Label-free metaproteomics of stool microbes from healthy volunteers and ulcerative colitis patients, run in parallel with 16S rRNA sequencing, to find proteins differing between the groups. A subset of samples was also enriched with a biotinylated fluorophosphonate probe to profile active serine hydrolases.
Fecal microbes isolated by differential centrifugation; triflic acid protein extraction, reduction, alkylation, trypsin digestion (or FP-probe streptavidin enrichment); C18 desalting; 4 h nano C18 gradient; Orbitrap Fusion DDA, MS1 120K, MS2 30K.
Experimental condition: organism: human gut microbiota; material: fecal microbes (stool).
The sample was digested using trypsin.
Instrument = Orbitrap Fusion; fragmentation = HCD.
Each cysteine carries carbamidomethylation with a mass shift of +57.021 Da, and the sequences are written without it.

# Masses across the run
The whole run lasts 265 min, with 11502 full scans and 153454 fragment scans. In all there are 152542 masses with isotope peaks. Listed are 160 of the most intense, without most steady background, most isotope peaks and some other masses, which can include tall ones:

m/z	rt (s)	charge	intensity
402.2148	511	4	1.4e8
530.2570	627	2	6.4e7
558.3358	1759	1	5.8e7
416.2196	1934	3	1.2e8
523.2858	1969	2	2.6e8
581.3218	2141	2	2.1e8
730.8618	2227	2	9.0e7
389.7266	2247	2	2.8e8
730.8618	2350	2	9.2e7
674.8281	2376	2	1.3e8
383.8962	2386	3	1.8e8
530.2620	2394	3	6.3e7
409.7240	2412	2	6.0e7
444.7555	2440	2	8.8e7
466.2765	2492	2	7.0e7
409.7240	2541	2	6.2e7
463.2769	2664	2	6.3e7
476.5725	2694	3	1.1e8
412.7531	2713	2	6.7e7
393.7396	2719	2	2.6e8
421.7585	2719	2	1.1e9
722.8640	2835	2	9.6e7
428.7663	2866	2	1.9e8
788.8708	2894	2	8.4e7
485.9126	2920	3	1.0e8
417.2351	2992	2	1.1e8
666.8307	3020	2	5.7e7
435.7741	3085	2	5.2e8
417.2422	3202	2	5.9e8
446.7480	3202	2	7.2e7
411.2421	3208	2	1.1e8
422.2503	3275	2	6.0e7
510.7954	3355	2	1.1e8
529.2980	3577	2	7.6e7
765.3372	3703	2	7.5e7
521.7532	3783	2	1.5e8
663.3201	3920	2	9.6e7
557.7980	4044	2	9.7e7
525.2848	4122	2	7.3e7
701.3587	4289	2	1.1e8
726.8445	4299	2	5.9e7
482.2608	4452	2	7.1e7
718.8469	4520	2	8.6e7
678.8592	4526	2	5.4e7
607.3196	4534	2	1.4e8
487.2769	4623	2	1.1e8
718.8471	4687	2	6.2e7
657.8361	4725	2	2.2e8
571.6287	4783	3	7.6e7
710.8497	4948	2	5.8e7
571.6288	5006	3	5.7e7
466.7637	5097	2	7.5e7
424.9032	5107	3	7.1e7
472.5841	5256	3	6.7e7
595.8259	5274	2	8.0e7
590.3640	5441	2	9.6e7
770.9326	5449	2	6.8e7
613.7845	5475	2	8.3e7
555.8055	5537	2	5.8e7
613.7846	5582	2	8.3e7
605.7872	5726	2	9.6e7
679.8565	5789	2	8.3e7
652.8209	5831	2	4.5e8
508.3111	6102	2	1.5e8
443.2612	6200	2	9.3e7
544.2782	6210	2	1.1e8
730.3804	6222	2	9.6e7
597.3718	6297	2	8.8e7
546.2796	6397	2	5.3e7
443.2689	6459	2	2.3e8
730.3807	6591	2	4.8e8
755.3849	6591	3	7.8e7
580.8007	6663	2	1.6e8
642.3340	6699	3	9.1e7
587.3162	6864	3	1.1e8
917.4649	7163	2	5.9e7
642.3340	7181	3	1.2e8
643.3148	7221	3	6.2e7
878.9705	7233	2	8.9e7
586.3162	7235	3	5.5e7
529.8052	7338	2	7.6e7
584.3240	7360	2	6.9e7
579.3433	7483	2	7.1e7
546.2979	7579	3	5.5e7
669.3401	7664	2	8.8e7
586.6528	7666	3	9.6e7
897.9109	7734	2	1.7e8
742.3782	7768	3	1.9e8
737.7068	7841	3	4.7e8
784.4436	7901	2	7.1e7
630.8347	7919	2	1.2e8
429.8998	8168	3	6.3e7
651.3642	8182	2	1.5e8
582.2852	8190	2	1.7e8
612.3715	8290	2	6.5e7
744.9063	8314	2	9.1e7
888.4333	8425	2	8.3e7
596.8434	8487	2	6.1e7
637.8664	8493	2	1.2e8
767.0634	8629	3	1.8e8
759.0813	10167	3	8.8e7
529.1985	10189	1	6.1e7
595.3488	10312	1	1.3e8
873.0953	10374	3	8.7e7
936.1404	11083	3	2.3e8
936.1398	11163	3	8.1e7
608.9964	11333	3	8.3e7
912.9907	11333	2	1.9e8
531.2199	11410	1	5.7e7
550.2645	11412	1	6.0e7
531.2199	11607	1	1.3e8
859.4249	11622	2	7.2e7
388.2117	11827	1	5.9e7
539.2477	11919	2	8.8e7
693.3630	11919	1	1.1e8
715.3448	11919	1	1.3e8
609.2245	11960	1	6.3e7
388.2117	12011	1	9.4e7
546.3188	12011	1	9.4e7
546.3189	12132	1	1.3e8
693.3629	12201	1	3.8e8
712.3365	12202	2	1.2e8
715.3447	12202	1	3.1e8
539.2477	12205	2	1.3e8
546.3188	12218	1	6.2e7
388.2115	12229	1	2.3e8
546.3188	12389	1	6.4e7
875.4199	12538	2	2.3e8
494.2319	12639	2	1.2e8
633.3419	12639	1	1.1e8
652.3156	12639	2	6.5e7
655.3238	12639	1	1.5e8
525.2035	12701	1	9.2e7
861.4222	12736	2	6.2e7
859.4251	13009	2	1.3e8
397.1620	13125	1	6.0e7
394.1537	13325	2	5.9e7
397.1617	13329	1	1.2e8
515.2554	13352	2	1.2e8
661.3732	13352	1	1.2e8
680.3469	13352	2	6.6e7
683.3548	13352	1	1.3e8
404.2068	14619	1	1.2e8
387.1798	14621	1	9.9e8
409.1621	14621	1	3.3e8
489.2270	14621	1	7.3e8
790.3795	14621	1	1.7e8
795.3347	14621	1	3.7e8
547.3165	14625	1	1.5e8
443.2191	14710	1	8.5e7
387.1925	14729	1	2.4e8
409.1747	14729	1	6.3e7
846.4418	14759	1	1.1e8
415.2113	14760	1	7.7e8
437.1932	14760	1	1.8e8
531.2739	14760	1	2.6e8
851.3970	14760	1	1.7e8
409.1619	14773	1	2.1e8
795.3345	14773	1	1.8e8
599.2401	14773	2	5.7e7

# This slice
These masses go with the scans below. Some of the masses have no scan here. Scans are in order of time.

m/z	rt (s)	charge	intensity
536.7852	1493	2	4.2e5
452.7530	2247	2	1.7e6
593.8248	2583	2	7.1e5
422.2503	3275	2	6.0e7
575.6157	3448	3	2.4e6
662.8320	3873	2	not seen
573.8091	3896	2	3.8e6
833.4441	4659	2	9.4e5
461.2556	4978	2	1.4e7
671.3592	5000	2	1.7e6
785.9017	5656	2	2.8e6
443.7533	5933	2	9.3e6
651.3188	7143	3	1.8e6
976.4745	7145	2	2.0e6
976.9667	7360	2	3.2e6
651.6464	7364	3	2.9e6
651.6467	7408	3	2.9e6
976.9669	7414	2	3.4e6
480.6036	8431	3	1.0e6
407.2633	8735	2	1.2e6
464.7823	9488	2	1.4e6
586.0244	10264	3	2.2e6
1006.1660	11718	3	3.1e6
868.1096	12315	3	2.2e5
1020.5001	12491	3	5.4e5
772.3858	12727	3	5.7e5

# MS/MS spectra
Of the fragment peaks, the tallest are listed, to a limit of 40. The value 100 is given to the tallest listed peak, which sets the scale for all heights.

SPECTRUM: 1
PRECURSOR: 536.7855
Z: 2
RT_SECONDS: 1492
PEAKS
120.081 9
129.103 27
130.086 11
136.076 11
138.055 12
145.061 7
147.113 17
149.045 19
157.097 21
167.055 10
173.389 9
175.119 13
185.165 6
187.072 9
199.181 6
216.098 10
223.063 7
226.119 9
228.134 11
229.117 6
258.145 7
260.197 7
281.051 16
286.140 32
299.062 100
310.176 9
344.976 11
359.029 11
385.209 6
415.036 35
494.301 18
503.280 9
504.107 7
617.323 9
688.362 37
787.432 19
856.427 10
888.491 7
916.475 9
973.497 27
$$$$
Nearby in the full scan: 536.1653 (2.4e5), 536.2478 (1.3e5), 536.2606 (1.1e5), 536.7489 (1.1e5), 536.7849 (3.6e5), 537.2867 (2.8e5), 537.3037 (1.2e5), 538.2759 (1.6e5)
Potential peptides:
1. VGEVANENLK: 0.99
Fragment ions: {"y6": 688.362, "b3": 286.140, "y9": 973.497, "a2": 129.103, "b2": 157.097, "y7": 787.432, "y1": 147.113, "y1-NH3": 130.086, "y5": 617.323, "y4": 503.280, "y8": 916.475, "a3": 258.145, "y2": 260.197, "b4": 385.209}

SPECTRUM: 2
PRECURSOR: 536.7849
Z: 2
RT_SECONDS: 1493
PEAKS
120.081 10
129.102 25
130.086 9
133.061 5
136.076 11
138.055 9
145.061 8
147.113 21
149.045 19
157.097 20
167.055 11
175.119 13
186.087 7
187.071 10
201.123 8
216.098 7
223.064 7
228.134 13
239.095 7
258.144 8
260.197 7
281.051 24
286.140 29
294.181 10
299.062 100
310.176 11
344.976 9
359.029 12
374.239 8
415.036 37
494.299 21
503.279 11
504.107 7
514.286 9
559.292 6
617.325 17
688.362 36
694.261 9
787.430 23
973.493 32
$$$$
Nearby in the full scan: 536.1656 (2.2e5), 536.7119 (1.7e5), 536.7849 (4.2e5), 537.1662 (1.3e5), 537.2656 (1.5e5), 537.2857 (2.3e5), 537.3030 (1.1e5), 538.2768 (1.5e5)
Same precursor as scan 1 and at about the same time. Shared peaks include scan 1's b3, y1, y2, y4, y5, y6, y7 and y9.
Potential peptides:
1. VGEVANENLK: 0.99
Fragment ions: {"y6": 688.362, "y9": 973.493, "b3": 286.140, "a2": 129.102, "y7": 787.430, "y1": 147.113, "b2": 157.097, "y5": 617.325, "y4": 503.279, "y1-NH3": 130.086, "y3": 374.239, "a3": 258.144, "y2": 260.197}

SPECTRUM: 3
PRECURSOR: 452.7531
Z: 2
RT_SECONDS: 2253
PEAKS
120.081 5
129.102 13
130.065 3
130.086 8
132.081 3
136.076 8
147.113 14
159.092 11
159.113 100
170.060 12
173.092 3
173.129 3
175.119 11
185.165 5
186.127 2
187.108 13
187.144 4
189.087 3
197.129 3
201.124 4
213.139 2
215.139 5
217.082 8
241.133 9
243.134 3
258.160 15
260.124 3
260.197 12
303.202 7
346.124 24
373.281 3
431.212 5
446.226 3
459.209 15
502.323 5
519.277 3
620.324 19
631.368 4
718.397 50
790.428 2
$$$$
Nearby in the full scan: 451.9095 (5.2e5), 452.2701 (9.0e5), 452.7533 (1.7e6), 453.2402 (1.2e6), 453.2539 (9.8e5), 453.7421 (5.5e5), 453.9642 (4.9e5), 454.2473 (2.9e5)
Potential peptides:
1. SVSEEIIK: 0.98
Fragment ions: {"a2": 159.113, "y6": 718.397, "int(SEE)": 346.124, "int(SEEI)": 459.209, "y1": 147.113, "y1-H2O": 129.102, "b2": 187.108, "y2": 260.197, "y1-NH3": 130.086, "int(SE)": 217.082, "y4": 502.323, "int(EI-CO)": 215.139, "y5": 631.368, "y3": 373.281, "int(EI)": 243.134, "int(SE-CO)": 189.087}

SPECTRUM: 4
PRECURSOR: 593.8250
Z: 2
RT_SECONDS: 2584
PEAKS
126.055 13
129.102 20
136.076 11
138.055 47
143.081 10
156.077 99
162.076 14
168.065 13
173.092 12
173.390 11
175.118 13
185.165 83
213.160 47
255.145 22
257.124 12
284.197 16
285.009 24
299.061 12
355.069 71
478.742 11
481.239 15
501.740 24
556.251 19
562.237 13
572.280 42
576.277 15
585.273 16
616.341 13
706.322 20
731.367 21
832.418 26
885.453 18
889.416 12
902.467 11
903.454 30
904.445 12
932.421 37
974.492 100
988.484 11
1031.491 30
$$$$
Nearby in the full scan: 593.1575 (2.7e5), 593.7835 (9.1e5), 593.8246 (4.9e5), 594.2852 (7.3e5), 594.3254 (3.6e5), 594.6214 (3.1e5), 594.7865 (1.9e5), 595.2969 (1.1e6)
Potential peptides:
1. LVAATDEQIAR: 0.99
Fragment ions: {"y9": 974.492, "a2": 185.165, "b2": 213.160, "y8": 903.454, "y7": 832.418, "y6": 731.367, "b3": 284.197, "y5": 616.341, "y1": 175.118, "y9-H2O²⁺": 478.742}

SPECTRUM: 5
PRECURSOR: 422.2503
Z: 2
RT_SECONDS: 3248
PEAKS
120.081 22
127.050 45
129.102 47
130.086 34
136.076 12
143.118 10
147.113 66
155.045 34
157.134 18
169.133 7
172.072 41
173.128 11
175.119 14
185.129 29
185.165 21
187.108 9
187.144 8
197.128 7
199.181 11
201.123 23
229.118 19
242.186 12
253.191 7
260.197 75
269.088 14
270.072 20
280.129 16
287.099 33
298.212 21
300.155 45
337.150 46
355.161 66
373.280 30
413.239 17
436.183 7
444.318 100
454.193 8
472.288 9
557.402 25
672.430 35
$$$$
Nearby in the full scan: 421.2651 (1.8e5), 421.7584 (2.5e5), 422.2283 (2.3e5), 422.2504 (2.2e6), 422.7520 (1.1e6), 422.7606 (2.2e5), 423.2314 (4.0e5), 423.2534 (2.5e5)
Potential peptides:
1. GNDIALLK: 0.50
2. GNDIALIK: 0.50
Fragment ions, assuming the first: {"y4": 444.318, "y2": 260.197, "y1": 147.113, "y1-H2O": 129.102, "int(DIA)": 300.155, "b2": 172.072, "y6": 672.430, "y1-NH3": 130.086, "b2-NH3": 155.045, "b3": 287.099, "y3": 373.280, "int(IA)": 185.129, "y5": 557.402, "int(DI-CO)": 201.123, "int(IAL)": 298.212, "b3-NH3": 270.072, "int(DI)": 229.118, "int(IA-CO)": 157.134, "int(DIAL)": 413.239, "b3-H2O": 269.088, "y2-H2O": 242.186, "b5-NH3": 454.193}

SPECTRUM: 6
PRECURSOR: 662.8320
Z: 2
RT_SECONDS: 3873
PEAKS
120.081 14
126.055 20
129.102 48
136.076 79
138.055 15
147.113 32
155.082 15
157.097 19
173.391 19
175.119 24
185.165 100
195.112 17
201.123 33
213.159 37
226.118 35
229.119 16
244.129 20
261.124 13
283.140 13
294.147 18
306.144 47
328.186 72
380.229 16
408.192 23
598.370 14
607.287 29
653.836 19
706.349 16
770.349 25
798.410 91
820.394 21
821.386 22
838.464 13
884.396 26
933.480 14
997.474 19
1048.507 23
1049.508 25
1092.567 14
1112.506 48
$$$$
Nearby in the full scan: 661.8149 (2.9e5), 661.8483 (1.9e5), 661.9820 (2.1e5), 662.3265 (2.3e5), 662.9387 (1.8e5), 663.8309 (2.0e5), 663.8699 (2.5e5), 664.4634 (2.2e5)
Potential peptides:
1. LVDLNYAQNM[Oxidation]K: 0.99
Fragment ions: {"a2": 185.165, "Imm-Y": 136.076, "b3": 328.186, "y1-H2O": 129.102, "y9": 1112.506, "b2": 213.159, "int(DL-CO)": 201.123, "y1": 147.113, "y5": 607.287, "y7": 884.396, "y9-CH4SO isotope": 1049.508, "y6": 770.349, "y3": 408.192, "y9-CH4SO": 1048.507, "y7-CH4SO": 820.394, "y8": 997.474, "precursor-H2O²⁺": 653.836, "y2": 294.147, "int(DL)": 229.119, "y6-CH4SO": 706.349, "y8-CH4SO": 933.480}

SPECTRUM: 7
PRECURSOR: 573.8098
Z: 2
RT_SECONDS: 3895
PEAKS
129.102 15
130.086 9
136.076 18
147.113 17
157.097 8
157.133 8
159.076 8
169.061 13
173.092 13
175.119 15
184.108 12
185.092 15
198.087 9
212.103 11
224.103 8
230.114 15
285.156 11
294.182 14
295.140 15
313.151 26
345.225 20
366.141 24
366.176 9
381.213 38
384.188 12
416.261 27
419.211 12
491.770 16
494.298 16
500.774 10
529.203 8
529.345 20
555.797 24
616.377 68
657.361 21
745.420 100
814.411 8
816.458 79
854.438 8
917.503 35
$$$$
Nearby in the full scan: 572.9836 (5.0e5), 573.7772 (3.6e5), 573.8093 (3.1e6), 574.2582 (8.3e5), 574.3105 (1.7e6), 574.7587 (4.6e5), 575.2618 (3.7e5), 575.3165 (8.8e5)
Potential peptides:
1. AGTTAESLAGLR: 0.99
Fragment ions: {"y7": 745.420, "y8": 816.458, "y6": 616.377, "y9": 917.503, "y4": 416.261, "b4-H2O": 313.151, "y3": 345.225, "y5": 529.345, "y1": 175.119, "b3": 230.114, "int(TA)": 173.092, "b5-H2O": 384.188, "b3-H2O": 212.103, "y10-H2O²⁺": 500.774, "int(GT)": 159.076}

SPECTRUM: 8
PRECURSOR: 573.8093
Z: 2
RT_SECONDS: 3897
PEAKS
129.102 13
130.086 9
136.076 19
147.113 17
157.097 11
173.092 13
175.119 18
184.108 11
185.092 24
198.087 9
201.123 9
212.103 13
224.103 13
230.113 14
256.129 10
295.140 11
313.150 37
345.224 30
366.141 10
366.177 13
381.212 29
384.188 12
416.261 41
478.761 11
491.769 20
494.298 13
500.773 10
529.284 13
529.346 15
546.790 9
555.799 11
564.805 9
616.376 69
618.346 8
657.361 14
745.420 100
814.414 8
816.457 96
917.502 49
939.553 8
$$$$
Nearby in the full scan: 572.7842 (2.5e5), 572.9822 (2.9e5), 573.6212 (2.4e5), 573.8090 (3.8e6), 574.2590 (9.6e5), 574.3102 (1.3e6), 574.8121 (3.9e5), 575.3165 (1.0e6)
Same precursor as scan 7 and at about the same time. Shared peaks include that scan's y1, y3, y4, y5, y6, y7, y8 and y9.
Potential peptides:
1. AGTTAESLAGLR: 0.99
Fragment ions: {"y7": 745.420, "y8": 816.457, "y6": 616.376, "y9": 917.502, "y4": 416.261, "b4-H2O": 313.150, "y3": 345.224, "y1": 175.119, "y5": 529.346, "b3": 230.113, "y11-H2O²⁺": 529.284, "b3-H2O": 212.103, "int(TA)": 173.092, "b5-H2O": 384.188, "y10-H2O²⁺": 500.773, "precursor-H2O²⁺": 564.805, "int(SL)": 201.123}

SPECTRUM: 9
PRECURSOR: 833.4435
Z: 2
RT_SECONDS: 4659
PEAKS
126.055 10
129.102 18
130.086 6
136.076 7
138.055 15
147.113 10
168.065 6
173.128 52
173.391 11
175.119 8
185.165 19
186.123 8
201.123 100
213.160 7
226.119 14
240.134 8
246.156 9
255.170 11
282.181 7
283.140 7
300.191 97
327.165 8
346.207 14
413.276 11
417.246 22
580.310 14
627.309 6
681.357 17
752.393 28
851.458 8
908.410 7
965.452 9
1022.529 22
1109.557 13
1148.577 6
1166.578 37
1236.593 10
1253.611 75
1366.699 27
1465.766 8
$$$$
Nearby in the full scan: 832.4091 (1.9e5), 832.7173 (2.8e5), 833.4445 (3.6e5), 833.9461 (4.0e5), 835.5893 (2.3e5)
Potential peptides:
1. TVVISGSGNVATYAAQK: 0.99
Fragment ions: {"b2": 201.123, "b3": 300.191, "y13": 1253.611, "a2": 173.128, "y12": 1166.578, "y7": 752.393, "y14": 1366.699, "y10": 1022.529, "y4": 417.246, "int(VI-CO)": 185.165, "y1-H2O": 129.102, "y6": 681.357, "y5": 580.310, "y3": 346.207, "y11": 1109.557, "b4": 413.276, "y13-NH3": 1236.593, "y1": 147.113, "y15": 1465.766, "y8": 851.458, "Imm-Y": 136.076, "int(VI)": 213.160, "b3-H2O": 282.181, "y13²⁺": 627.309, "y1-NH3": 130.086, "y12-H2O": 1148.577}

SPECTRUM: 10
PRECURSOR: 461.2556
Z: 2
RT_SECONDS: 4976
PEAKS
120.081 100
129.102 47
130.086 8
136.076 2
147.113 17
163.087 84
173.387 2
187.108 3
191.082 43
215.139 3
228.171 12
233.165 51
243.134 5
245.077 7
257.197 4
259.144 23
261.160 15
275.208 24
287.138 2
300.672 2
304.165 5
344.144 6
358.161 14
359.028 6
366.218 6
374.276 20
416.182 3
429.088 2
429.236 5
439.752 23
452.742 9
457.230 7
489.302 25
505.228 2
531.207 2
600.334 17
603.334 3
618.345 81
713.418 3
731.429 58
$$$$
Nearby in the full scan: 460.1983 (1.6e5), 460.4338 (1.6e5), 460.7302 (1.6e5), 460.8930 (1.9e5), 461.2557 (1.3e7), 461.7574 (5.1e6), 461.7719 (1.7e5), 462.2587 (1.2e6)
Potential peptides:
1. [Carbamyl]-FLEDVKK: 0.80
2. something unlisted: 0.20
Fragment ions: {"Imm-F": 120.081, "a1": 163.087, "y5": 618.345, "y6": 731.429, "y1-H2O": 129.102, "b1": 191.082, "y4": 489.302, "y2": 275.208, "y3": 374.276, "y1": 147.113, "y5-H2O": 600.334, "int(LED)": 358.161, "int(VK)": 228.171, "precursor-NH3²⁺": 452.742, "y1-NH3": 130.086, "int(LEDV)": 457.230, "int(ED)": 245.077, "int(EDV)": 344.144, "y6²⁺": 366.218, "b2": 304.165, "int(LE)": 243.134, "y2-H2O": 257.197, "int(LE-CO)": 215.139, "y6-H2O": 713.418, "y5-H2O²⁺": 300.672}

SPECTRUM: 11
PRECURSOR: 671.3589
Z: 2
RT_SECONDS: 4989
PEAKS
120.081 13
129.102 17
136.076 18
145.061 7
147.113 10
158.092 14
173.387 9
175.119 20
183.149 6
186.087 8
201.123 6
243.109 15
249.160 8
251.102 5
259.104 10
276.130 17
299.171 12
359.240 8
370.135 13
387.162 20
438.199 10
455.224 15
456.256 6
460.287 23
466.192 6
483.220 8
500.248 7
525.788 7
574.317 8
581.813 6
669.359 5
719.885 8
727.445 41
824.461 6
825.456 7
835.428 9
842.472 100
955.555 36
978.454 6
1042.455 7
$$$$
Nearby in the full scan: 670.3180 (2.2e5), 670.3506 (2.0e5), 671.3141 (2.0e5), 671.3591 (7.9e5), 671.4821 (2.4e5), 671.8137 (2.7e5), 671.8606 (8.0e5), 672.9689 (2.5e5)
Potential peptides:
1. SGNQLDGPITALR: 0.99
Fragment ions: {"y8": 842.472, "y7": 727.445, "y9": 955.555, "y4": 460.287, "y1": 175.119, "b4": 387.162, "int(NQ)": 243.109, "y1-NH3": 158.092, "b4-NH3": 370.135, "b3": 259.104, "b5-NH3": 483.220, "y3": 359.240, "b2": 145.061, "b5": 500.248, "y8-H2O": 824.461}

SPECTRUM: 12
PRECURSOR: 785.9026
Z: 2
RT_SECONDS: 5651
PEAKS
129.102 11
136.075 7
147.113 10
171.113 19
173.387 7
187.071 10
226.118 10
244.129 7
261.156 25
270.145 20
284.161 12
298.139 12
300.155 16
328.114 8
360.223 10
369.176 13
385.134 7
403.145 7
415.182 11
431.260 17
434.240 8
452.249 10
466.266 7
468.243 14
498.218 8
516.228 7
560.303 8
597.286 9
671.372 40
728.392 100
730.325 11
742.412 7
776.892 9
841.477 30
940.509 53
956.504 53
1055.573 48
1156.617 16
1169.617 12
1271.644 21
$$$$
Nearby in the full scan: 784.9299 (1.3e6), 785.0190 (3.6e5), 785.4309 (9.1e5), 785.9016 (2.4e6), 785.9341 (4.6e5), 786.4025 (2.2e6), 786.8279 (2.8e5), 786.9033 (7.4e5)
Potential peptides:
1. IGEDTVDLPAEAVNK: 0.99
Fragment ions: {"y7": 728.392, "y9": 956.504, "y10": 1055.573, "y8": 841.477, "y2": 261.156, "y12": 1271.644, "b2": 171.113, "y4": 431.260, "y11": 1156.617, "b3": 300.155, "int(PAEAV)": 468.243, "int(PAEA)": 369.176, "int(PAE)": 298.139, "b7": 730.325, "b4": 415.182, "y1-H2O": 129.102, "int(GE)": 187.071, "y1": 147.113, "y3": 360.223, "b6-H2O": 597.286, "precursor-H2O²⁺": 776.892, "y5": 560.303, "b5-H2O": 498.218, "b5": 516.228, "y2-NH3": 244.129, "int(GEDT)": 403.145}

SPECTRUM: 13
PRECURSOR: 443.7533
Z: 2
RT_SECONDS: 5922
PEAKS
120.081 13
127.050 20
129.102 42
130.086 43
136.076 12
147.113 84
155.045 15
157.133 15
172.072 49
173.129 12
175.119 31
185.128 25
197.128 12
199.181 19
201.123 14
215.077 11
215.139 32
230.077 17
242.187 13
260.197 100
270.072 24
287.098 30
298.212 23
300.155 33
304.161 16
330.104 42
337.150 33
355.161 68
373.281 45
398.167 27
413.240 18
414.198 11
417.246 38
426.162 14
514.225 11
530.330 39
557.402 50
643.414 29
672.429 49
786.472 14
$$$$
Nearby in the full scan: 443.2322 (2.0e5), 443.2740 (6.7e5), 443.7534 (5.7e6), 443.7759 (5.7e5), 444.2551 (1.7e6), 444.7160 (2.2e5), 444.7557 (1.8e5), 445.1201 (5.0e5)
Potential peptides:
1. [Carbamyl]-GNDIALLK: 0.40
2. [Carbamyl]-GNDIALIK: 0.40
3. something unlisted: 0.20
Fragment ions, assuming the first: {"y2": 260.197, "y1": 147.113, "y5": 557.402, "y6": 672.429, "y3": 373.281, "y1-NH3": 130.086, "b3": 330.104, "y1-H2O": 129.102, "int(DIA)": 300.155, "int(IAL)": 298.212, "int(DIAL)": 413.240, "y7": 786.472, "b4-NH3": 426.162, "y2-H2O": 242.187, "int(NDIA)": 414.198, "b5": 514.225, "b2": 215.077}

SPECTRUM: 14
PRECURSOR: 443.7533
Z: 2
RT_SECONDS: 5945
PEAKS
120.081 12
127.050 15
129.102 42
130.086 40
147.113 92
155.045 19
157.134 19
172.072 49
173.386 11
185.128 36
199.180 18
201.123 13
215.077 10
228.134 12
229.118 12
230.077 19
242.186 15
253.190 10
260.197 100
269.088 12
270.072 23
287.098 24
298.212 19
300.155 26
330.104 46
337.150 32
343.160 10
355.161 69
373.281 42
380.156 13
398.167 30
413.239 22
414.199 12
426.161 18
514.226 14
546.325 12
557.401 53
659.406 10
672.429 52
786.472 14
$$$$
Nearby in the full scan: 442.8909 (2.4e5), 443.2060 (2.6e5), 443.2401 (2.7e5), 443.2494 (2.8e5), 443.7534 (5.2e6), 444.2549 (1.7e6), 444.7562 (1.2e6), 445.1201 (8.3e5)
Potential peptides:
1. [Carbamyl]-GNDIALLK: 0.40
2. [Carbamyl]-GNDIALIK: 0.40
3. something unlisted: 0.20
Fragment ions, assuming the first: {"y2": 260.197, "y1": 147.113, "y5": 557.401, "y6": 672.429, "b3": 330.104, "y1-H2O": 129.102, "y3": 373.281, "y1-NH3": 130.086, "int(IA)": 185.128, "int(DIA)": 300.155, "int(DIAL)": 413.239, "int(IAL)": 298.212, "int(ND)": 230.077, "int(IA-CO)": 157.134, "b4-NH3": 426.161, "y2-H2O": 242.186, "y7": 786.472, "b5": 514.226, "int(DI-CO)": 201.123, "int(NDIA)": 414.199, "int(DI)": 229.118, "int(NDI)": 343.160, "b2": 215.077}

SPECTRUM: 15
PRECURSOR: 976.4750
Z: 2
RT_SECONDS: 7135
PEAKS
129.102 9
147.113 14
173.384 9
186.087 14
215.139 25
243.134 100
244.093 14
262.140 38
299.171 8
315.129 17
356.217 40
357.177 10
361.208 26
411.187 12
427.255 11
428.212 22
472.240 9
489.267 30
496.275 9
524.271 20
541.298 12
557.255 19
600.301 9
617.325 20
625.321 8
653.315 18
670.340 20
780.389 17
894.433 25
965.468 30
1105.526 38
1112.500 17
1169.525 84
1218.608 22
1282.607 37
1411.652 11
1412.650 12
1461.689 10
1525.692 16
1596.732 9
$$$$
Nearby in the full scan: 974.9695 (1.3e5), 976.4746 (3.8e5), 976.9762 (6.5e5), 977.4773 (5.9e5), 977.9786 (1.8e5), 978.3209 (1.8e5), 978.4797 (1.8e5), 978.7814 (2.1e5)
Potential peptides:
1. LEIANELGMSNYQQVDK: 0.99
Fragment ions: {"b2": 243.134, "y10": 1169.525, "b3": 356.217, "y2": 262.140, "y11": 1282.607, "y4": 489.267, "y3": 361.208, "a2": 215.139, "y7": 894.433, "int(EIAN)": 428.212, "y5": 617.325, "b5-NH3": 524.271, "b6": 670.340, "b6-NH3": 653.315, "y6": 780.389, "y9": 1112.500, "int(ANE)": 315.129, "y13": 1525.692, "int(AN)": 186.087, "y1": 147.113, "int(NE)": 244.093, "b5": 541.298, "y12 isotope": 1412.650, "y12": 1411.652, "b4": 427.255, "int(NEL)": 357.177, "y5-NH3": 600.301, "y1-H2O": 129.102, "y14": 1596.732, "y4-NH3": 472.240, "int(IAN)": 299.171}

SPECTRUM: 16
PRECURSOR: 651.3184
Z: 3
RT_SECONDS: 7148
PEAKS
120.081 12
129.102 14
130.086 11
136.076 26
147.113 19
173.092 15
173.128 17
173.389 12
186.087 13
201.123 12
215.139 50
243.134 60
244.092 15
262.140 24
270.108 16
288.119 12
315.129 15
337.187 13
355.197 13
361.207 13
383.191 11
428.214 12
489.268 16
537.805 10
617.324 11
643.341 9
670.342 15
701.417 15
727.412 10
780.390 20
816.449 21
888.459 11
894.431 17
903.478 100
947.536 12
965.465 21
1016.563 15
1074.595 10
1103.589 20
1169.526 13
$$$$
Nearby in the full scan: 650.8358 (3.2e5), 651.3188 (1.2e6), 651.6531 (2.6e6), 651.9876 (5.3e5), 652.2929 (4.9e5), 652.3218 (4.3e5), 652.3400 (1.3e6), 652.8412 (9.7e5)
Same neutral mass as scan 15, at another charge and at about the same time. Shared peaks include scan 15's y1, y2, y3, y4, y5, y6, y7 and y10.
Potential peptides:
1. LEIANELGMSNYQQVDK: 0.99
Fragment ions: {"b2": 243.134, "a2": 215.139, "Imm-Y": 136.076, "y2": 262.140, "y6": 780.390, "y1": 147.113, "y7": 894.431, "y4": 489.268, "int(ANE)": 315.129, "b6": 670.342, "y1-H2O": 129.102, "y3": 361.207, "y10": 1169.526, "int(EIAN)": 428.214, "y5": 617.324, "y1-NH3": 130.086}

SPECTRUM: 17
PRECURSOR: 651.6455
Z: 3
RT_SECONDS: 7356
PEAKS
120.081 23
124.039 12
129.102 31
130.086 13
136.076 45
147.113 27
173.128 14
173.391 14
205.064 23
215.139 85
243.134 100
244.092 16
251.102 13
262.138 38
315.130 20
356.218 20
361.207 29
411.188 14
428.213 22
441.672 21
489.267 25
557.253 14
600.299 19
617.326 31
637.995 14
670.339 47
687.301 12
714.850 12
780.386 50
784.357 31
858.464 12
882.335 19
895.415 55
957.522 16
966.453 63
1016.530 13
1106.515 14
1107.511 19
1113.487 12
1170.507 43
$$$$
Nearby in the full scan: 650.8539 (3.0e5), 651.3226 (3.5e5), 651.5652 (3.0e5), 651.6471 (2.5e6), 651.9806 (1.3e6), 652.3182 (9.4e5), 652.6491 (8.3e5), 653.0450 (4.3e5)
Against scan 15, this peptide measures about 0.98 Da heavier. The peaks in common include scan 15's b3, b6, y1, y2, y3, y4, y5 and y6. Shifted by that mass: scan 15's y7 to 895.415, y9 to 1113.487, y10 to 1170.507.
Potential peptides:
1. LEIANELGMSN[Deamidated]YQQVDK: 0.99
Fragment ions: {"b2": 243.134, "a2": 215.139, "y7": 895.415, "y6": 780.386, "b6": 670.339, "Imm-Y": 136.076, "y10": 1170.507, "y2": 262.138, "y1-H2O": 129.102, "y5": 617.326, "y3": 361.207, "y1": 147.113, "y4": 489.267, "int(EIAN)": 428.213, "int(ANE)": 315.130, "b3": 356.218, "y5-NH3": 600.299, "int(NE)": 244.092, "y9²⁺": 557.253, "y1-NH3": 130.086, "y9": 1113.487}

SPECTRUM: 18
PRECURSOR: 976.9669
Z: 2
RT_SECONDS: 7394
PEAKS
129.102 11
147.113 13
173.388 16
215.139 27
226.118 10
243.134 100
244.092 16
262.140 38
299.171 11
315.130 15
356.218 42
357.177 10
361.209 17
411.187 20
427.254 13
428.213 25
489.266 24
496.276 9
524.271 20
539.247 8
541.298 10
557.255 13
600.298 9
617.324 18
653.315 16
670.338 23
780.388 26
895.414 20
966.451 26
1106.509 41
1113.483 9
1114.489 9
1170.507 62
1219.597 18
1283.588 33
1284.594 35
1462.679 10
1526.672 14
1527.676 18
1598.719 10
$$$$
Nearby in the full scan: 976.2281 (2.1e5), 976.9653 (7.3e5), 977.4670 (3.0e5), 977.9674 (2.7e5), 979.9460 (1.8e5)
The same neutral mass as scan 17, in a different charge state. Recurring here: that scan's y2, y3, y4, y5, y6, y7, y9 and y10.
Potential peptides:
1. LEIANELGMSN[Deamidated]YQQVDK: 0.99
Fragment ions: {"b2": 243.134, "y10": 1170.507, "b3": 356.218, "y2": 262.140, "y11 isotope": 1284.594, "y11": 1283.588, "a2": 215.139, "y6": 780.388, "int(EIAN)": 428.213, "y4": 489.266, "b6": 670.338, "b5-NH3": 524.271, "y7": 895.414, "y13 isotope": 1527.676, "y5": 617.324, "y3": 361.209, "b6-NH3": 653.315, "int(NE)": 244.092, "int(ANE)": 315.130, "y13": 1526.672, "y1": 147.113, "b4": 427.254, "int(IAN)": 299.171, "y1-H2O": 129.102, "int(NEL)": 357.177, "b5": 541.298, "y5-NH3": 600.298, "y9 isotope": 1114.489, "y9": 1113.483}

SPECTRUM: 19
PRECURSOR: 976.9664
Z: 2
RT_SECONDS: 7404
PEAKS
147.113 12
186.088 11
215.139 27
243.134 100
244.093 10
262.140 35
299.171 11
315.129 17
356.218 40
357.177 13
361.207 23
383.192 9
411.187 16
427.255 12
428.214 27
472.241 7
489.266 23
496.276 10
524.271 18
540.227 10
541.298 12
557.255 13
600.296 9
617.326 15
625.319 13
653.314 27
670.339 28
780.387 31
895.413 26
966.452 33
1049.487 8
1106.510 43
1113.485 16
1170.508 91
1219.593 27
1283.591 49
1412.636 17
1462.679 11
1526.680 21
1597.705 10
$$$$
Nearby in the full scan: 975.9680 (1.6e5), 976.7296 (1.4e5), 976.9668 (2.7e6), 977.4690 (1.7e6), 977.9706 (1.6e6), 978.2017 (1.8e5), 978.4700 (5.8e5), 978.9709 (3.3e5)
The same precursor as scan 18 and at about the same time. The peaks in common include scan 18's y4, y5, y6, y7, y9, y10, y11 and y13.
Potential peptides:
1. LEIANELGMSN[Deamidated]YQQVDK: 0.99
Fragment ions: {"b2": 243.134, "y10": 1170.508, "y11": 1283.591, "b3": 356.218, "y2": 262.140, "y6": 780.387, "b6": 670.339, "int(EIAN)": 428.214, "a2": 215.139, "b6-NH3": 653.314, "y7": 895.413, "y4": 489.266, "y3": 361.207, "y13": 1526.680, "b5-NH3": 524.271, "int(ANE)": 315.129, "y12": 1412.636, "y9": 1113.485, "y5": 617.326, "int(NEL)": 357.177, "b4": 427.255, "y1": 147.113, "b5": 541.298, "int(IAN)": 299.171, "int(AN)": 186.088, "y14": 1597.705, "int(NE)": 244.093, "y5-NH3": 600.296, "y4-NH3": 472.241}

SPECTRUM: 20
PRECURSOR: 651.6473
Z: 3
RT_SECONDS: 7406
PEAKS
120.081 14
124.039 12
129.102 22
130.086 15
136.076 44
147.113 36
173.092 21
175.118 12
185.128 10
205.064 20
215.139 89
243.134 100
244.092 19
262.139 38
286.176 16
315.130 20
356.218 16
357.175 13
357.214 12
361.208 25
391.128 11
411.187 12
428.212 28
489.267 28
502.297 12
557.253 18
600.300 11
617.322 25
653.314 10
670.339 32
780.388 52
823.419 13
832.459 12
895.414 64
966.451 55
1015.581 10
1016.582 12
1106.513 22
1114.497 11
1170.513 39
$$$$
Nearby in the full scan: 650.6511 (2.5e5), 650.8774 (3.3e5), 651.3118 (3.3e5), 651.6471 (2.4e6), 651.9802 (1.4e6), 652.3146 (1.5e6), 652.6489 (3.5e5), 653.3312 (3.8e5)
The same neutral mass as scan 18, in a different charge state and at about the same time. The peaks in common include that scan's y1, y2, y3, y4, y5, y6, y7 and y10.
Potential peptides:
1. LEIANELGMSN[Deamidated]YQQVDK: 0.99
Fragment ions: {"b2": 243.134, "a2": 215.139, "y7": 895.414, "y6": 780.388, "Imm-Y": 136.076, "y10": 1170.513, "y2": 262.139, "y1": 147.113, "b6": 670.339, "y4": 489.267, "int(EIAN)": 428.212, "y3": 361.208, "y5": 617.322, "y1-H2O": 129.102, "int(ANE)": 315.130, "int(NE)": 244.092, "b3": 356.218, "y1-NH3": 130.086, "int(NEL)": 357.175, "b8-NH3": 823.419, "y5-NH3": 600.300, "int(GMSN[Deamidated])": 391.128, "b6-NH3": 653.314, "int(IA)": 185.128}

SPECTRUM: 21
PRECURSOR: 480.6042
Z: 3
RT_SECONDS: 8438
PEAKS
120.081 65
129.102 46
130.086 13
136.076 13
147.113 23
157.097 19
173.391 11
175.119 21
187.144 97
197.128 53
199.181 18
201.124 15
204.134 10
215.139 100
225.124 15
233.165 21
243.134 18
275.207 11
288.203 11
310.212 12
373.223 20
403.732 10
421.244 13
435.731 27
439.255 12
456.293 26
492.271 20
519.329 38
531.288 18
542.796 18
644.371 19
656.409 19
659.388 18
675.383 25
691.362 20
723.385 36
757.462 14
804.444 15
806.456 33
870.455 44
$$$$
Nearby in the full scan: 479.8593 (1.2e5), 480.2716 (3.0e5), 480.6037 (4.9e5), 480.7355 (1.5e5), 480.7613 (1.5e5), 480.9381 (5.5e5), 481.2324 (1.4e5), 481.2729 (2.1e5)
Potential peptides:
1. ELLTLFGM[Oxidation]PFKK: 0.99
Fragment ions: {"a2": 215.139, "Imm-F": 120.081, "y1-H2O": 129.102, "y7": 870.455, "y4": 519.329, "y6": 723.385, "y7-CH4SO": 806.456, "y7²⁺": 435.731, "y1": 147.113, "int(PFK)": 373.223, "y8²⁺": 492.271, "b2": 243.134, "y6-CH4SO": 659.388, "y9²⁺": 542.796, "b2-H2O": 225.124, "y1-NH3": 130.086, "b4-H2O": 439.255, "y2": 275.207, "y7-CH4SO²⁺": 403.732}

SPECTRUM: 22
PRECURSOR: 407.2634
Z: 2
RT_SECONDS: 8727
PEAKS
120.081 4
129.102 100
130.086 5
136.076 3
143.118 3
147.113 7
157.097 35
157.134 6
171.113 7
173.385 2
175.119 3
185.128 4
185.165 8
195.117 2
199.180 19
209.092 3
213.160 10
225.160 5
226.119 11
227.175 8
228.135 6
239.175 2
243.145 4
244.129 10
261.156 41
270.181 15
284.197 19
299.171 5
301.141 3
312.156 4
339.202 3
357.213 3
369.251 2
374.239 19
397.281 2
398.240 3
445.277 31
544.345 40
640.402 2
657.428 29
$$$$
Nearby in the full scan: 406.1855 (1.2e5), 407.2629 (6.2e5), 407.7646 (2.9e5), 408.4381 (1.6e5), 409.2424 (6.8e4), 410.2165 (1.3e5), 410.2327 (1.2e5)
Potential peptides:
1. [Carbamyl]-ILVALNK: 0.80
2. [Carbamyl]-IIVAINK: 0.10
Fragment ions, assuming the first: {"a1": 129.102, "y2": 261.156, "y5": 544.345, "b1": 157.097, "y4": 445.277, "y6": 657.428, "y3": 374.239, "int(LVA)": 284.197, "b2": 270.181, "y2-NH3": 244.129, "int(LV)": 213.160, "int(LV-CO)": 185.165, "y1": 147.113, "int(VA)": 171.113, "int(AL-CO)": 157.134, "int(LN)": 228.135, "y1-NH3": 130.086, "int(ALN)": 299.171, "y2-H2O": 243.145, "int(AL)": 185.128, "int(VA-CO)": 143.118, "int(VALN)": 398.240, "y3-NH3": 357.213, "b3": 369.251, "y6-NH3": 640.402, "int(LVAL)": 397.281}

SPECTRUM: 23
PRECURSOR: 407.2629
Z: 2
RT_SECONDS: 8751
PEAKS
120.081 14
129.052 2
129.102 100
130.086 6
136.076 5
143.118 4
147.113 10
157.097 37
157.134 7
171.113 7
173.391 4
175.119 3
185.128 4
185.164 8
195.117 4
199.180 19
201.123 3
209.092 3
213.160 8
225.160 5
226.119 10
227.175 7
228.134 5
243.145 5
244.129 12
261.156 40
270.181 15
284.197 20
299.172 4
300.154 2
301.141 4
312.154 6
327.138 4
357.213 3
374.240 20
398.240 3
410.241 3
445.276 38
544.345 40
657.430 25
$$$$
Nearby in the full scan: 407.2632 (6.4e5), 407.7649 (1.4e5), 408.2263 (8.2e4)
Potential peptides:
1. [Carbamyl]-ILVALNK: 0.80
2. [Carbamyl]-IIVAINK: 0.10
Fragment ions, assuming the first: {"a1": 129.102, "y2": 261.156, "y5": 544.345, "y4": 445.276, "b1": 157.097, "y6": 657.430, "y3": 374.240, "int(LVA)": 284.197, "b2": 270.181, "y2-NH3": 244.129, "y1": 147.113, "int(LV-CO)": 185.164, "int(LV)": 213.160, "int(AL-CO)": 157.134, "int(VA)": 171.113, "y1-NH3": 130.086, "y2-H2O": 243.145, "int(LN)": 228.134, "int(AL)": 185.128, "int(VA-CO)": 143.118, "int(ALN)": 299.172, "y3-NH3": 357.213, "int(VALN)": 398.240}

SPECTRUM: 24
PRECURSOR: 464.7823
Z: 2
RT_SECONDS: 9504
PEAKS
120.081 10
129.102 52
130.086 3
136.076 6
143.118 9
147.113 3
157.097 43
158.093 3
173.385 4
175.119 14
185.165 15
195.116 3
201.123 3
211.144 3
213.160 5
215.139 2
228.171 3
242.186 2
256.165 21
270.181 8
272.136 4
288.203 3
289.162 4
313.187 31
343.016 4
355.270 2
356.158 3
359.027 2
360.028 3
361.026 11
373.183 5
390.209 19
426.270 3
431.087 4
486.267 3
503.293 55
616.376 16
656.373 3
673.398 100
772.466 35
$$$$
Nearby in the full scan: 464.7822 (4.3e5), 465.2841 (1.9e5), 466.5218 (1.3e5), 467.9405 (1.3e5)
Potential peptides:
1. [Carbamyl]-LVGIITNR: 0.90
Fragment ions: {"y6": 673.398, "y4": 503.293, "a1": 129.102, "b1": 157.097, "y7": 772.466, "b3": 313.187, "b2": 256.165, "y3": 390.209, "y5": 616.376, "y1": 175.119, "int(VGI)": 270.181, "y3-NH3": 373.183, "y2": 289.162, "y2-NH3": 272.136, "b4": 426.270, "y1-NH3": 158.093, "y4-NH3": 486.267, "y6-NH3": 656.373, "a2": 228.171, "int(IT)": 215.139}

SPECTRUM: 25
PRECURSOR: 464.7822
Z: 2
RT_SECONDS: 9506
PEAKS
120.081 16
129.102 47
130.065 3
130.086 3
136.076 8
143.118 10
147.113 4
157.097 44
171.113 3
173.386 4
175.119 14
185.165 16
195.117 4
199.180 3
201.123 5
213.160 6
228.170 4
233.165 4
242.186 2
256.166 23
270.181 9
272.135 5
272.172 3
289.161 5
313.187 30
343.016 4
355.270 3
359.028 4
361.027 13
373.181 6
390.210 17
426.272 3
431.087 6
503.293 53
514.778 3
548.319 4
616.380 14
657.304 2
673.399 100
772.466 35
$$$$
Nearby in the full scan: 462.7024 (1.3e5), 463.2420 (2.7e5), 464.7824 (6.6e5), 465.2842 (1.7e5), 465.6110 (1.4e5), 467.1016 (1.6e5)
Same precursor as scan 24 and at about the same time. Shared peaks include scan 24's b4, y1, y2, y3, y4, y5, y6 and y7.
Potential peptides:
1. [Carbamyl]-LVGIITNR: 0.90
Fragment ions: {"y6": 673.399, "y4": 503.293, "a1": 129.102, "b1": 157.097, "y7": 772.466, "b3": 313.187, "b2": 256.166, "y3": 390.210, "y1": 175.119, "y5": 616.380, "int(GI-CO)": 143.118, "int(VGI)": 270.181, "y3-NH3": 373.181, "y2-NH3": 272.135, "y2": 289.161, "a2": 228.170, "int(GI)": 171.113, "b4": 426.272}

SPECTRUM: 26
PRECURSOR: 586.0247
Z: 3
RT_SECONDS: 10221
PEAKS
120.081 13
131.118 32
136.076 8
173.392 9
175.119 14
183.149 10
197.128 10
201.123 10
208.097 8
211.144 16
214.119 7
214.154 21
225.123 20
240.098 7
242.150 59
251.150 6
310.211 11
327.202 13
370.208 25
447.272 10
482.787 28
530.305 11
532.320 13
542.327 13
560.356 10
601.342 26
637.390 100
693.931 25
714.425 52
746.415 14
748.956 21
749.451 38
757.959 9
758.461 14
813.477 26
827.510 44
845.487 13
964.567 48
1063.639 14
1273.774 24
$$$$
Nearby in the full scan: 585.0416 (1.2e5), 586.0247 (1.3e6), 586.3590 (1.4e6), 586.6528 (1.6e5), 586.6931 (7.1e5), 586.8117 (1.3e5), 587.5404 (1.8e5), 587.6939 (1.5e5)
Potential peptides:
1. LQQLPLVHLLAQNIR: 0.99
Fragment ions: {"y11²⁺": 637.390, "b2": 242.150, "y6": 714.425, "y8": 964.567, "y7": 827.510, "y13-NH3²⁺": 749.451, "y8²⁺": 482.787, "y5": 601.342, "y14-NH3²⁺": 813.477, "b3": 370.208, "y12²⁺": 693.931, "y11": 1273.774, "a2": 214.154, "b2-NH3": 225.123, "int(LP)": 211.144, "y1": 175.119, "y13²⁺ isotope": 758.461, "y9": 1063.639, "y9²⁺": 532.320, "int(PLV)": 310.211, "y4": 530.305, "int(PLVHL)": 560.356, "int(LP-CO)": 183.149, "int(PLVH)": 447.272, "y13²⁺": 757.959, "int(HL)": 251.150}

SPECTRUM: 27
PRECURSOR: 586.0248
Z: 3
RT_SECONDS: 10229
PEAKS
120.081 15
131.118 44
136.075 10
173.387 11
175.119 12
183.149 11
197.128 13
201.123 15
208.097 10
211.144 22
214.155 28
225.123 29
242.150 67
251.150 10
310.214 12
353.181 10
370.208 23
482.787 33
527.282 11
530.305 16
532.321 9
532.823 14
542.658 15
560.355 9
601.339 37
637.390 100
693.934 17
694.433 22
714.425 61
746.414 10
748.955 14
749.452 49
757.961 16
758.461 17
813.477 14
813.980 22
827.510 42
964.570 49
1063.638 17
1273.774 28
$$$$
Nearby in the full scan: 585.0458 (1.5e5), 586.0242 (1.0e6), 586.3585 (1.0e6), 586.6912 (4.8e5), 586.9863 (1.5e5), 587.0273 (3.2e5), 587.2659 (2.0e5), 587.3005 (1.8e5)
The same precursor as scan 26 and at about the same time. The peaks in common include scan 26's y8, y8²⁺, y9, y9²⁺, y11, y11²⁺, y12²⁺ and y13²⁺.
Potential peptides:
1. LQQLPLVHLLAQNIR: 0.99
Fragment ions: {"y11²⁺": 637.390, "b2": 242.150, "y6": 714.425, "y13-NH3²⁺": 749.452, "y8": 964.570, "y7": 827.510, "y5": 601.339, "y8²⁺": 482.787, "b2-NH3": 225.123, "a2": 214.155, "y11": 1273.774, "b3": 370.208, "y12²⁺ isotope": 694.433, "int(LP)": 211.144, "y14-NH3²⁺ isotope": 813.980, "y12²⁺": 693.934, "y9": 1063.638, "y13²⁺ isotope": 758.461, "y4": 530.305, "y13²⁺": 757.961, "y14-NH3²⁺": 813.477, "int(PLV)": 310.214, "y1": 175.119, "int(LP-CO)": 183.149, "b3-NH3": 353.181, "int(HL)": 251.150, "y9²⁺": 532.321, "int(PLVHL)": 560.355}

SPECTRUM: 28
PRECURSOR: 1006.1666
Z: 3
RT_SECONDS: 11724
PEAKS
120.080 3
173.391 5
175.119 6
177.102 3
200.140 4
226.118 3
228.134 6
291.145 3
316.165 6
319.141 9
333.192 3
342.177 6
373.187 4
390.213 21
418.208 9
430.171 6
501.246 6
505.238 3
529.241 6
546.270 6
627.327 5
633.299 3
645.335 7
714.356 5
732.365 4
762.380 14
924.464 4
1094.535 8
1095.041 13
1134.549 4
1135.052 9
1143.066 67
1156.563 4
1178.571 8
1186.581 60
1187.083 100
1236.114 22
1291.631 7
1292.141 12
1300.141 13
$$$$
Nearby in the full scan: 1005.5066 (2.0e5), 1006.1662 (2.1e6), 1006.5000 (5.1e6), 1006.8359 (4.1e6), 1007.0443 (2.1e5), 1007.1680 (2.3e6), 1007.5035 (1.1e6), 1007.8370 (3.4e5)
Potential peptides:
1. GFGGVQVSPPNENVAIYNPFRPWWER: 0.90
Fragment ions: {"y19²⁺ isotope": 1187.083, "y18²⁺": 1143.066, "y19²⁺": 1186.581, "y20²⁺": 1236.114, "a5": 390.213, "y17²⁺ isotope": 1095.041, "y21²⁺": 1300.141, "y21-NH3²⁺ isotope": 1292.141, "b4": 319.141, "b5": 418.208, "y18-NH3²⁺ isotope": 1135.052, "y17²⁺": 1094.535, "b7": 645.335, "y21-NH3²⁺": 1291.631, "y1": 175.119, "b6": 546.270, "b6-NH3": 529.241, "int(VQ)": 228.134, "int(GGVQ)": 342.177, "b8-H2O": 714.356, "b7-H2O": 627.327, "y18-NH3²⁺": 1134.549, "b8": 732.365, "y14²⁺": 924.464, "int(VQ-CO)": 200.140, "y8-NH3": 1156.563, "a2": 177.102, "a4": 291.145, "Imm-F": 120.080}

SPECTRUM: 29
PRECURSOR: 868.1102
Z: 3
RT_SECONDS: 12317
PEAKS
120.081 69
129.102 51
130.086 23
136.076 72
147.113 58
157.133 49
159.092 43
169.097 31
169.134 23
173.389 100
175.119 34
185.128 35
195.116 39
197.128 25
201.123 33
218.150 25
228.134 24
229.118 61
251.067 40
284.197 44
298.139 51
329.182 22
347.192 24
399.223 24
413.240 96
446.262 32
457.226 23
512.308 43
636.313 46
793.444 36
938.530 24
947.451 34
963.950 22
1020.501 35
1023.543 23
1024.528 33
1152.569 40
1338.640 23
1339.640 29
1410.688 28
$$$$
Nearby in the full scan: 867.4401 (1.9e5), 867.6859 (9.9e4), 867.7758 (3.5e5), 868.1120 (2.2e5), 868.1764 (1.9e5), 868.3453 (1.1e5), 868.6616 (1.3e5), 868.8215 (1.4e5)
Potential peptides:
1. AIVEVPVPAEWADAETESLFVEAK selected as M+2: 0.99
Fragment ions: {"b4": 413.240, "Imm-F": 120.081, "int(VE)": 229.118, "y1": 147.113, "int(PAE)": 298.139, "y1-H2O": 129.102, "a2": 157.133, "b3": 284.197, "Imm-W": 159.092, "b5": 512.308, "y10": 1152.569, "y7": 793.444, "b2": 185.128, "y2-NH3": 201.123, "y4": 446.262, "int(PA)": 169.097, "y12 isotope": 1339.640, "y2": 218.150, "int(VP)": 197.128, "y3": 347.192, "y12": 1338.640, "y9": 1023.543, "int(VP-CO)": 169.134, "y1-NH3": 130.086, "y3-H2O": 329.182}

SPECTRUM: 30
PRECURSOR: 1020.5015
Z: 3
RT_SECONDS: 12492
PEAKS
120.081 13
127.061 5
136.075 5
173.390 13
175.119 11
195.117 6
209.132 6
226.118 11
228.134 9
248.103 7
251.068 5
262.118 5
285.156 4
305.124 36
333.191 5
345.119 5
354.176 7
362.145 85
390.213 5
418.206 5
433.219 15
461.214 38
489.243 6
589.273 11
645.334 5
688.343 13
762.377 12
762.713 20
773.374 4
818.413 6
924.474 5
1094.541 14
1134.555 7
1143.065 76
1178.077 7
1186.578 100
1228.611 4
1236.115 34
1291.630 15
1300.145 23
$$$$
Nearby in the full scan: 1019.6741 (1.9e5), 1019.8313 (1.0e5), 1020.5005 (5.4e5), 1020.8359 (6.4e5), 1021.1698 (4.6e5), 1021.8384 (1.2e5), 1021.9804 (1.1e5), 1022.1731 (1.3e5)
Potential peptides:
1. [Carbamyl]-GFGGVQVSPPNENVAIYNPFRPWWER: 0.40
2. something unlisted: 0.60
Fragment ions: {"y19²⁺": 1186.578, "b4": 362.145, "y18²⁺": 1143.065, "b5": 461.214, "b3": 305.124, "y20²⁺": 1236.115, "y21²⁺": 1300.145, "y21-NH3²⁺": 1291.630, "a5": 433.219, "y17²⁺": 1094.541, "b7": 688.343, "Imm-F": 120.081, "y1": 175.119, "b6": 589.273, "int(VQ)": 228.134, "y18-NH3²⁺": 1134.555, "b2": 248.103, "y19-NH3²⁺": 1178.077, "Imm-Y": 136.075, "int(FGG)": 262.118, "y14²⁺": 924.474, "y5": 773.374, "int(GVQ)": 285.156}

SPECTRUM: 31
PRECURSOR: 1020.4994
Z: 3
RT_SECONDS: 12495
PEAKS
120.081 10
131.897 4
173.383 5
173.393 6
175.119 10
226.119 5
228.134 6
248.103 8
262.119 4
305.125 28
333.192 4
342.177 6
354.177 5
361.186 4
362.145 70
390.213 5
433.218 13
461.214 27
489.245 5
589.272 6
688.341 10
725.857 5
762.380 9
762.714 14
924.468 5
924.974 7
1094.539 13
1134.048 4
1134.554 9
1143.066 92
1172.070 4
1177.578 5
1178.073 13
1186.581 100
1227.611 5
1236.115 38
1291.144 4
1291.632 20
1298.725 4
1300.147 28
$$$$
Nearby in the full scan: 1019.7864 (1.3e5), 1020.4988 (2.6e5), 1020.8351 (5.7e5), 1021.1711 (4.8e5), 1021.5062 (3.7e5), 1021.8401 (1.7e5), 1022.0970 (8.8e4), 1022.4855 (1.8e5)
Potential peptides:
1. [Carbamyl]-GFGGVQVSPPNENVAIYNPFRPWWER: 0.40
2. something unlisted: 0.60
Fragment ions: {"y19²⁺": 1186.581, "y18²⁺": 1143.066, "b4": 362.145, "y20²⁺": 1236.115, "b3": 305.125, "y21²⁺": 1300.147, "b5": 461.214, "y21-NH3²⁺": 1291.632, "a5": 433.218, "y17²⁺": 1094.539, "y19-NH3²⁺": 1178.073, "Imm-F": 120.081, "b7": 688.341, "y1": 175.119, "y18-NH3²⁺": 1134.554, "b2": 248.103, "y14²⁺ isotope": 924.974, "b6": 589.272, "int(VQ)": 228.134, "int(GGVQ)": 342.177, "y20-NH3²⁺": 1227.611, "y19-H2O²⁺": 1177.578, "y14²⁺": 924.468, "y10²⁺": 725.857, "y21-H2O²⁺": 1291.144, "int(FGGV)": 361.186, "int(FGG)": 262.119}

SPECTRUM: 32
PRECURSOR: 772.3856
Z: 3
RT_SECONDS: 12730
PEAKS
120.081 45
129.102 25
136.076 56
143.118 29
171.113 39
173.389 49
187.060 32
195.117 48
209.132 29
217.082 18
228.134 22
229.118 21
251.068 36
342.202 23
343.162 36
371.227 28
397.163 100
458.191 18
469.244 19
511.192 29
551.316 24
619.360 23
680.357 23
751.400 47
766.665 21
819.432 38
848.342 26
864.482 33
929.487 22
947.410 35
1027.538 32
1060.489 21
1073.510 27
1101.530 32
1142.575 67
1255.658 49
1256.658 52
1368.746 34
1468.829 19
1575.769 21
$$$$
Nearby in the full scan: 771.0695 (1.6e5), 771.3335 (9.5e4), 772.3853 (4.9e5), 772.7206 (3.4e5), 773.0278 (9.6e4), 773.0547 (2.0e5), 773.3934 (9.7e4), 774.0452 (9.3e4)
Potential peptides:
1. LGGDDFDQIVIDYLAEEFKK: 0.95
Fragment ions: {"y9": 1142.575, "Imm-Y": 136.076, "y10 isotope": 1256.658, "y10": 1255.658, "y6": 751.400, "Imm-F": 120.081, "b2": 171.113, "b4": 343.162, "y7": 864.482, "y19²⁺": 1101.530, "y8": 1027.538, "a2": 143.118, "b8": 848.342, "y1-H2O": 129.102, "y4": 551.316, "y5": 680.357, "y15²⁺": 929.487, "b3": 228.134, "int(ID)": 229.118, "b10": 1060.489, "b5": 458.191}

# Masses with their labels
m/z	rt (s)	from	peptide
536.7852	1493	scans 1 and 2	VGEVANENLK
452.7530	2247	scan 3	SVSEEIIK
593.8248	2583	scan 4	LVAATDEQIAR
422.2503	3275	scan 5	GNDIALLK (I or L uncertain)
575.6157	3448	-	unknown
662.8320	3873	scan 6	LVDLNYAQNM[Oxidation]K
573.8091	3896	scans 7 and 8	AGTTAESLAGLR
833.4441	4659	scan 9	TVVISGSGNVATYAAQK
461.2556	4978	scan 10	[Carbamyl]-FLEDVKK (uncertain)
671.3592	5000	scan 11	SGNQLDGPITALR
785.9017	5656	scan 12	IGEDTVDLPAEAVNK
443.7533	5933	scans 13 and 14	[Carbamyl]-GNDIALLK (I or L uncertain)
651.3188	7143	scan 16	LEIANELGMSNYQQVDK
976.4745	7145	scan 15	LEIANELGMSNYQQVDK
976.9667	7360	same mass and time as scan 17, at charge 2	LEIANELGMSN[Deamidated]YQQVDK
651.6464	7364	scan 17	LEIANELGMSN[Deamidated]YQQVDK
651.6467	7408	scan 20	LEIANELGMSN[Deamidated]YQQVDK
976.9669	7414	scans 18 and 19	LEIANELGMSN[Deamidated]YQQVDK
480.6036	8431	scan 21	ELLTLFGM[Oxidation]PFKK
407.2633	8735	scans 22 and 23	[Carbamyl]-ILVALNK (I or L uncertain)
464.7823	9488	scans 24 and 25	[Carbamyl]-LVGIITNR
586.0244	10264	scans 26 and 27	LQQLPLVHLLAQNIR
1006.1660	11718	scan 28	GFGGVQVSPPNENVAIYNPFRPWWER
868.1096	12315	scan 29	AIVEVPVPAEWADAETESLFVEAK selected as M+2
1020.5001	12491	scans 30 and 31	[Carbamyl]-GFGGVQVSPPNENVAIYNPFRPWWER (only a guess)
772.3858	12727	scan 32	LGGDDFDQIVIDYLAEEFKK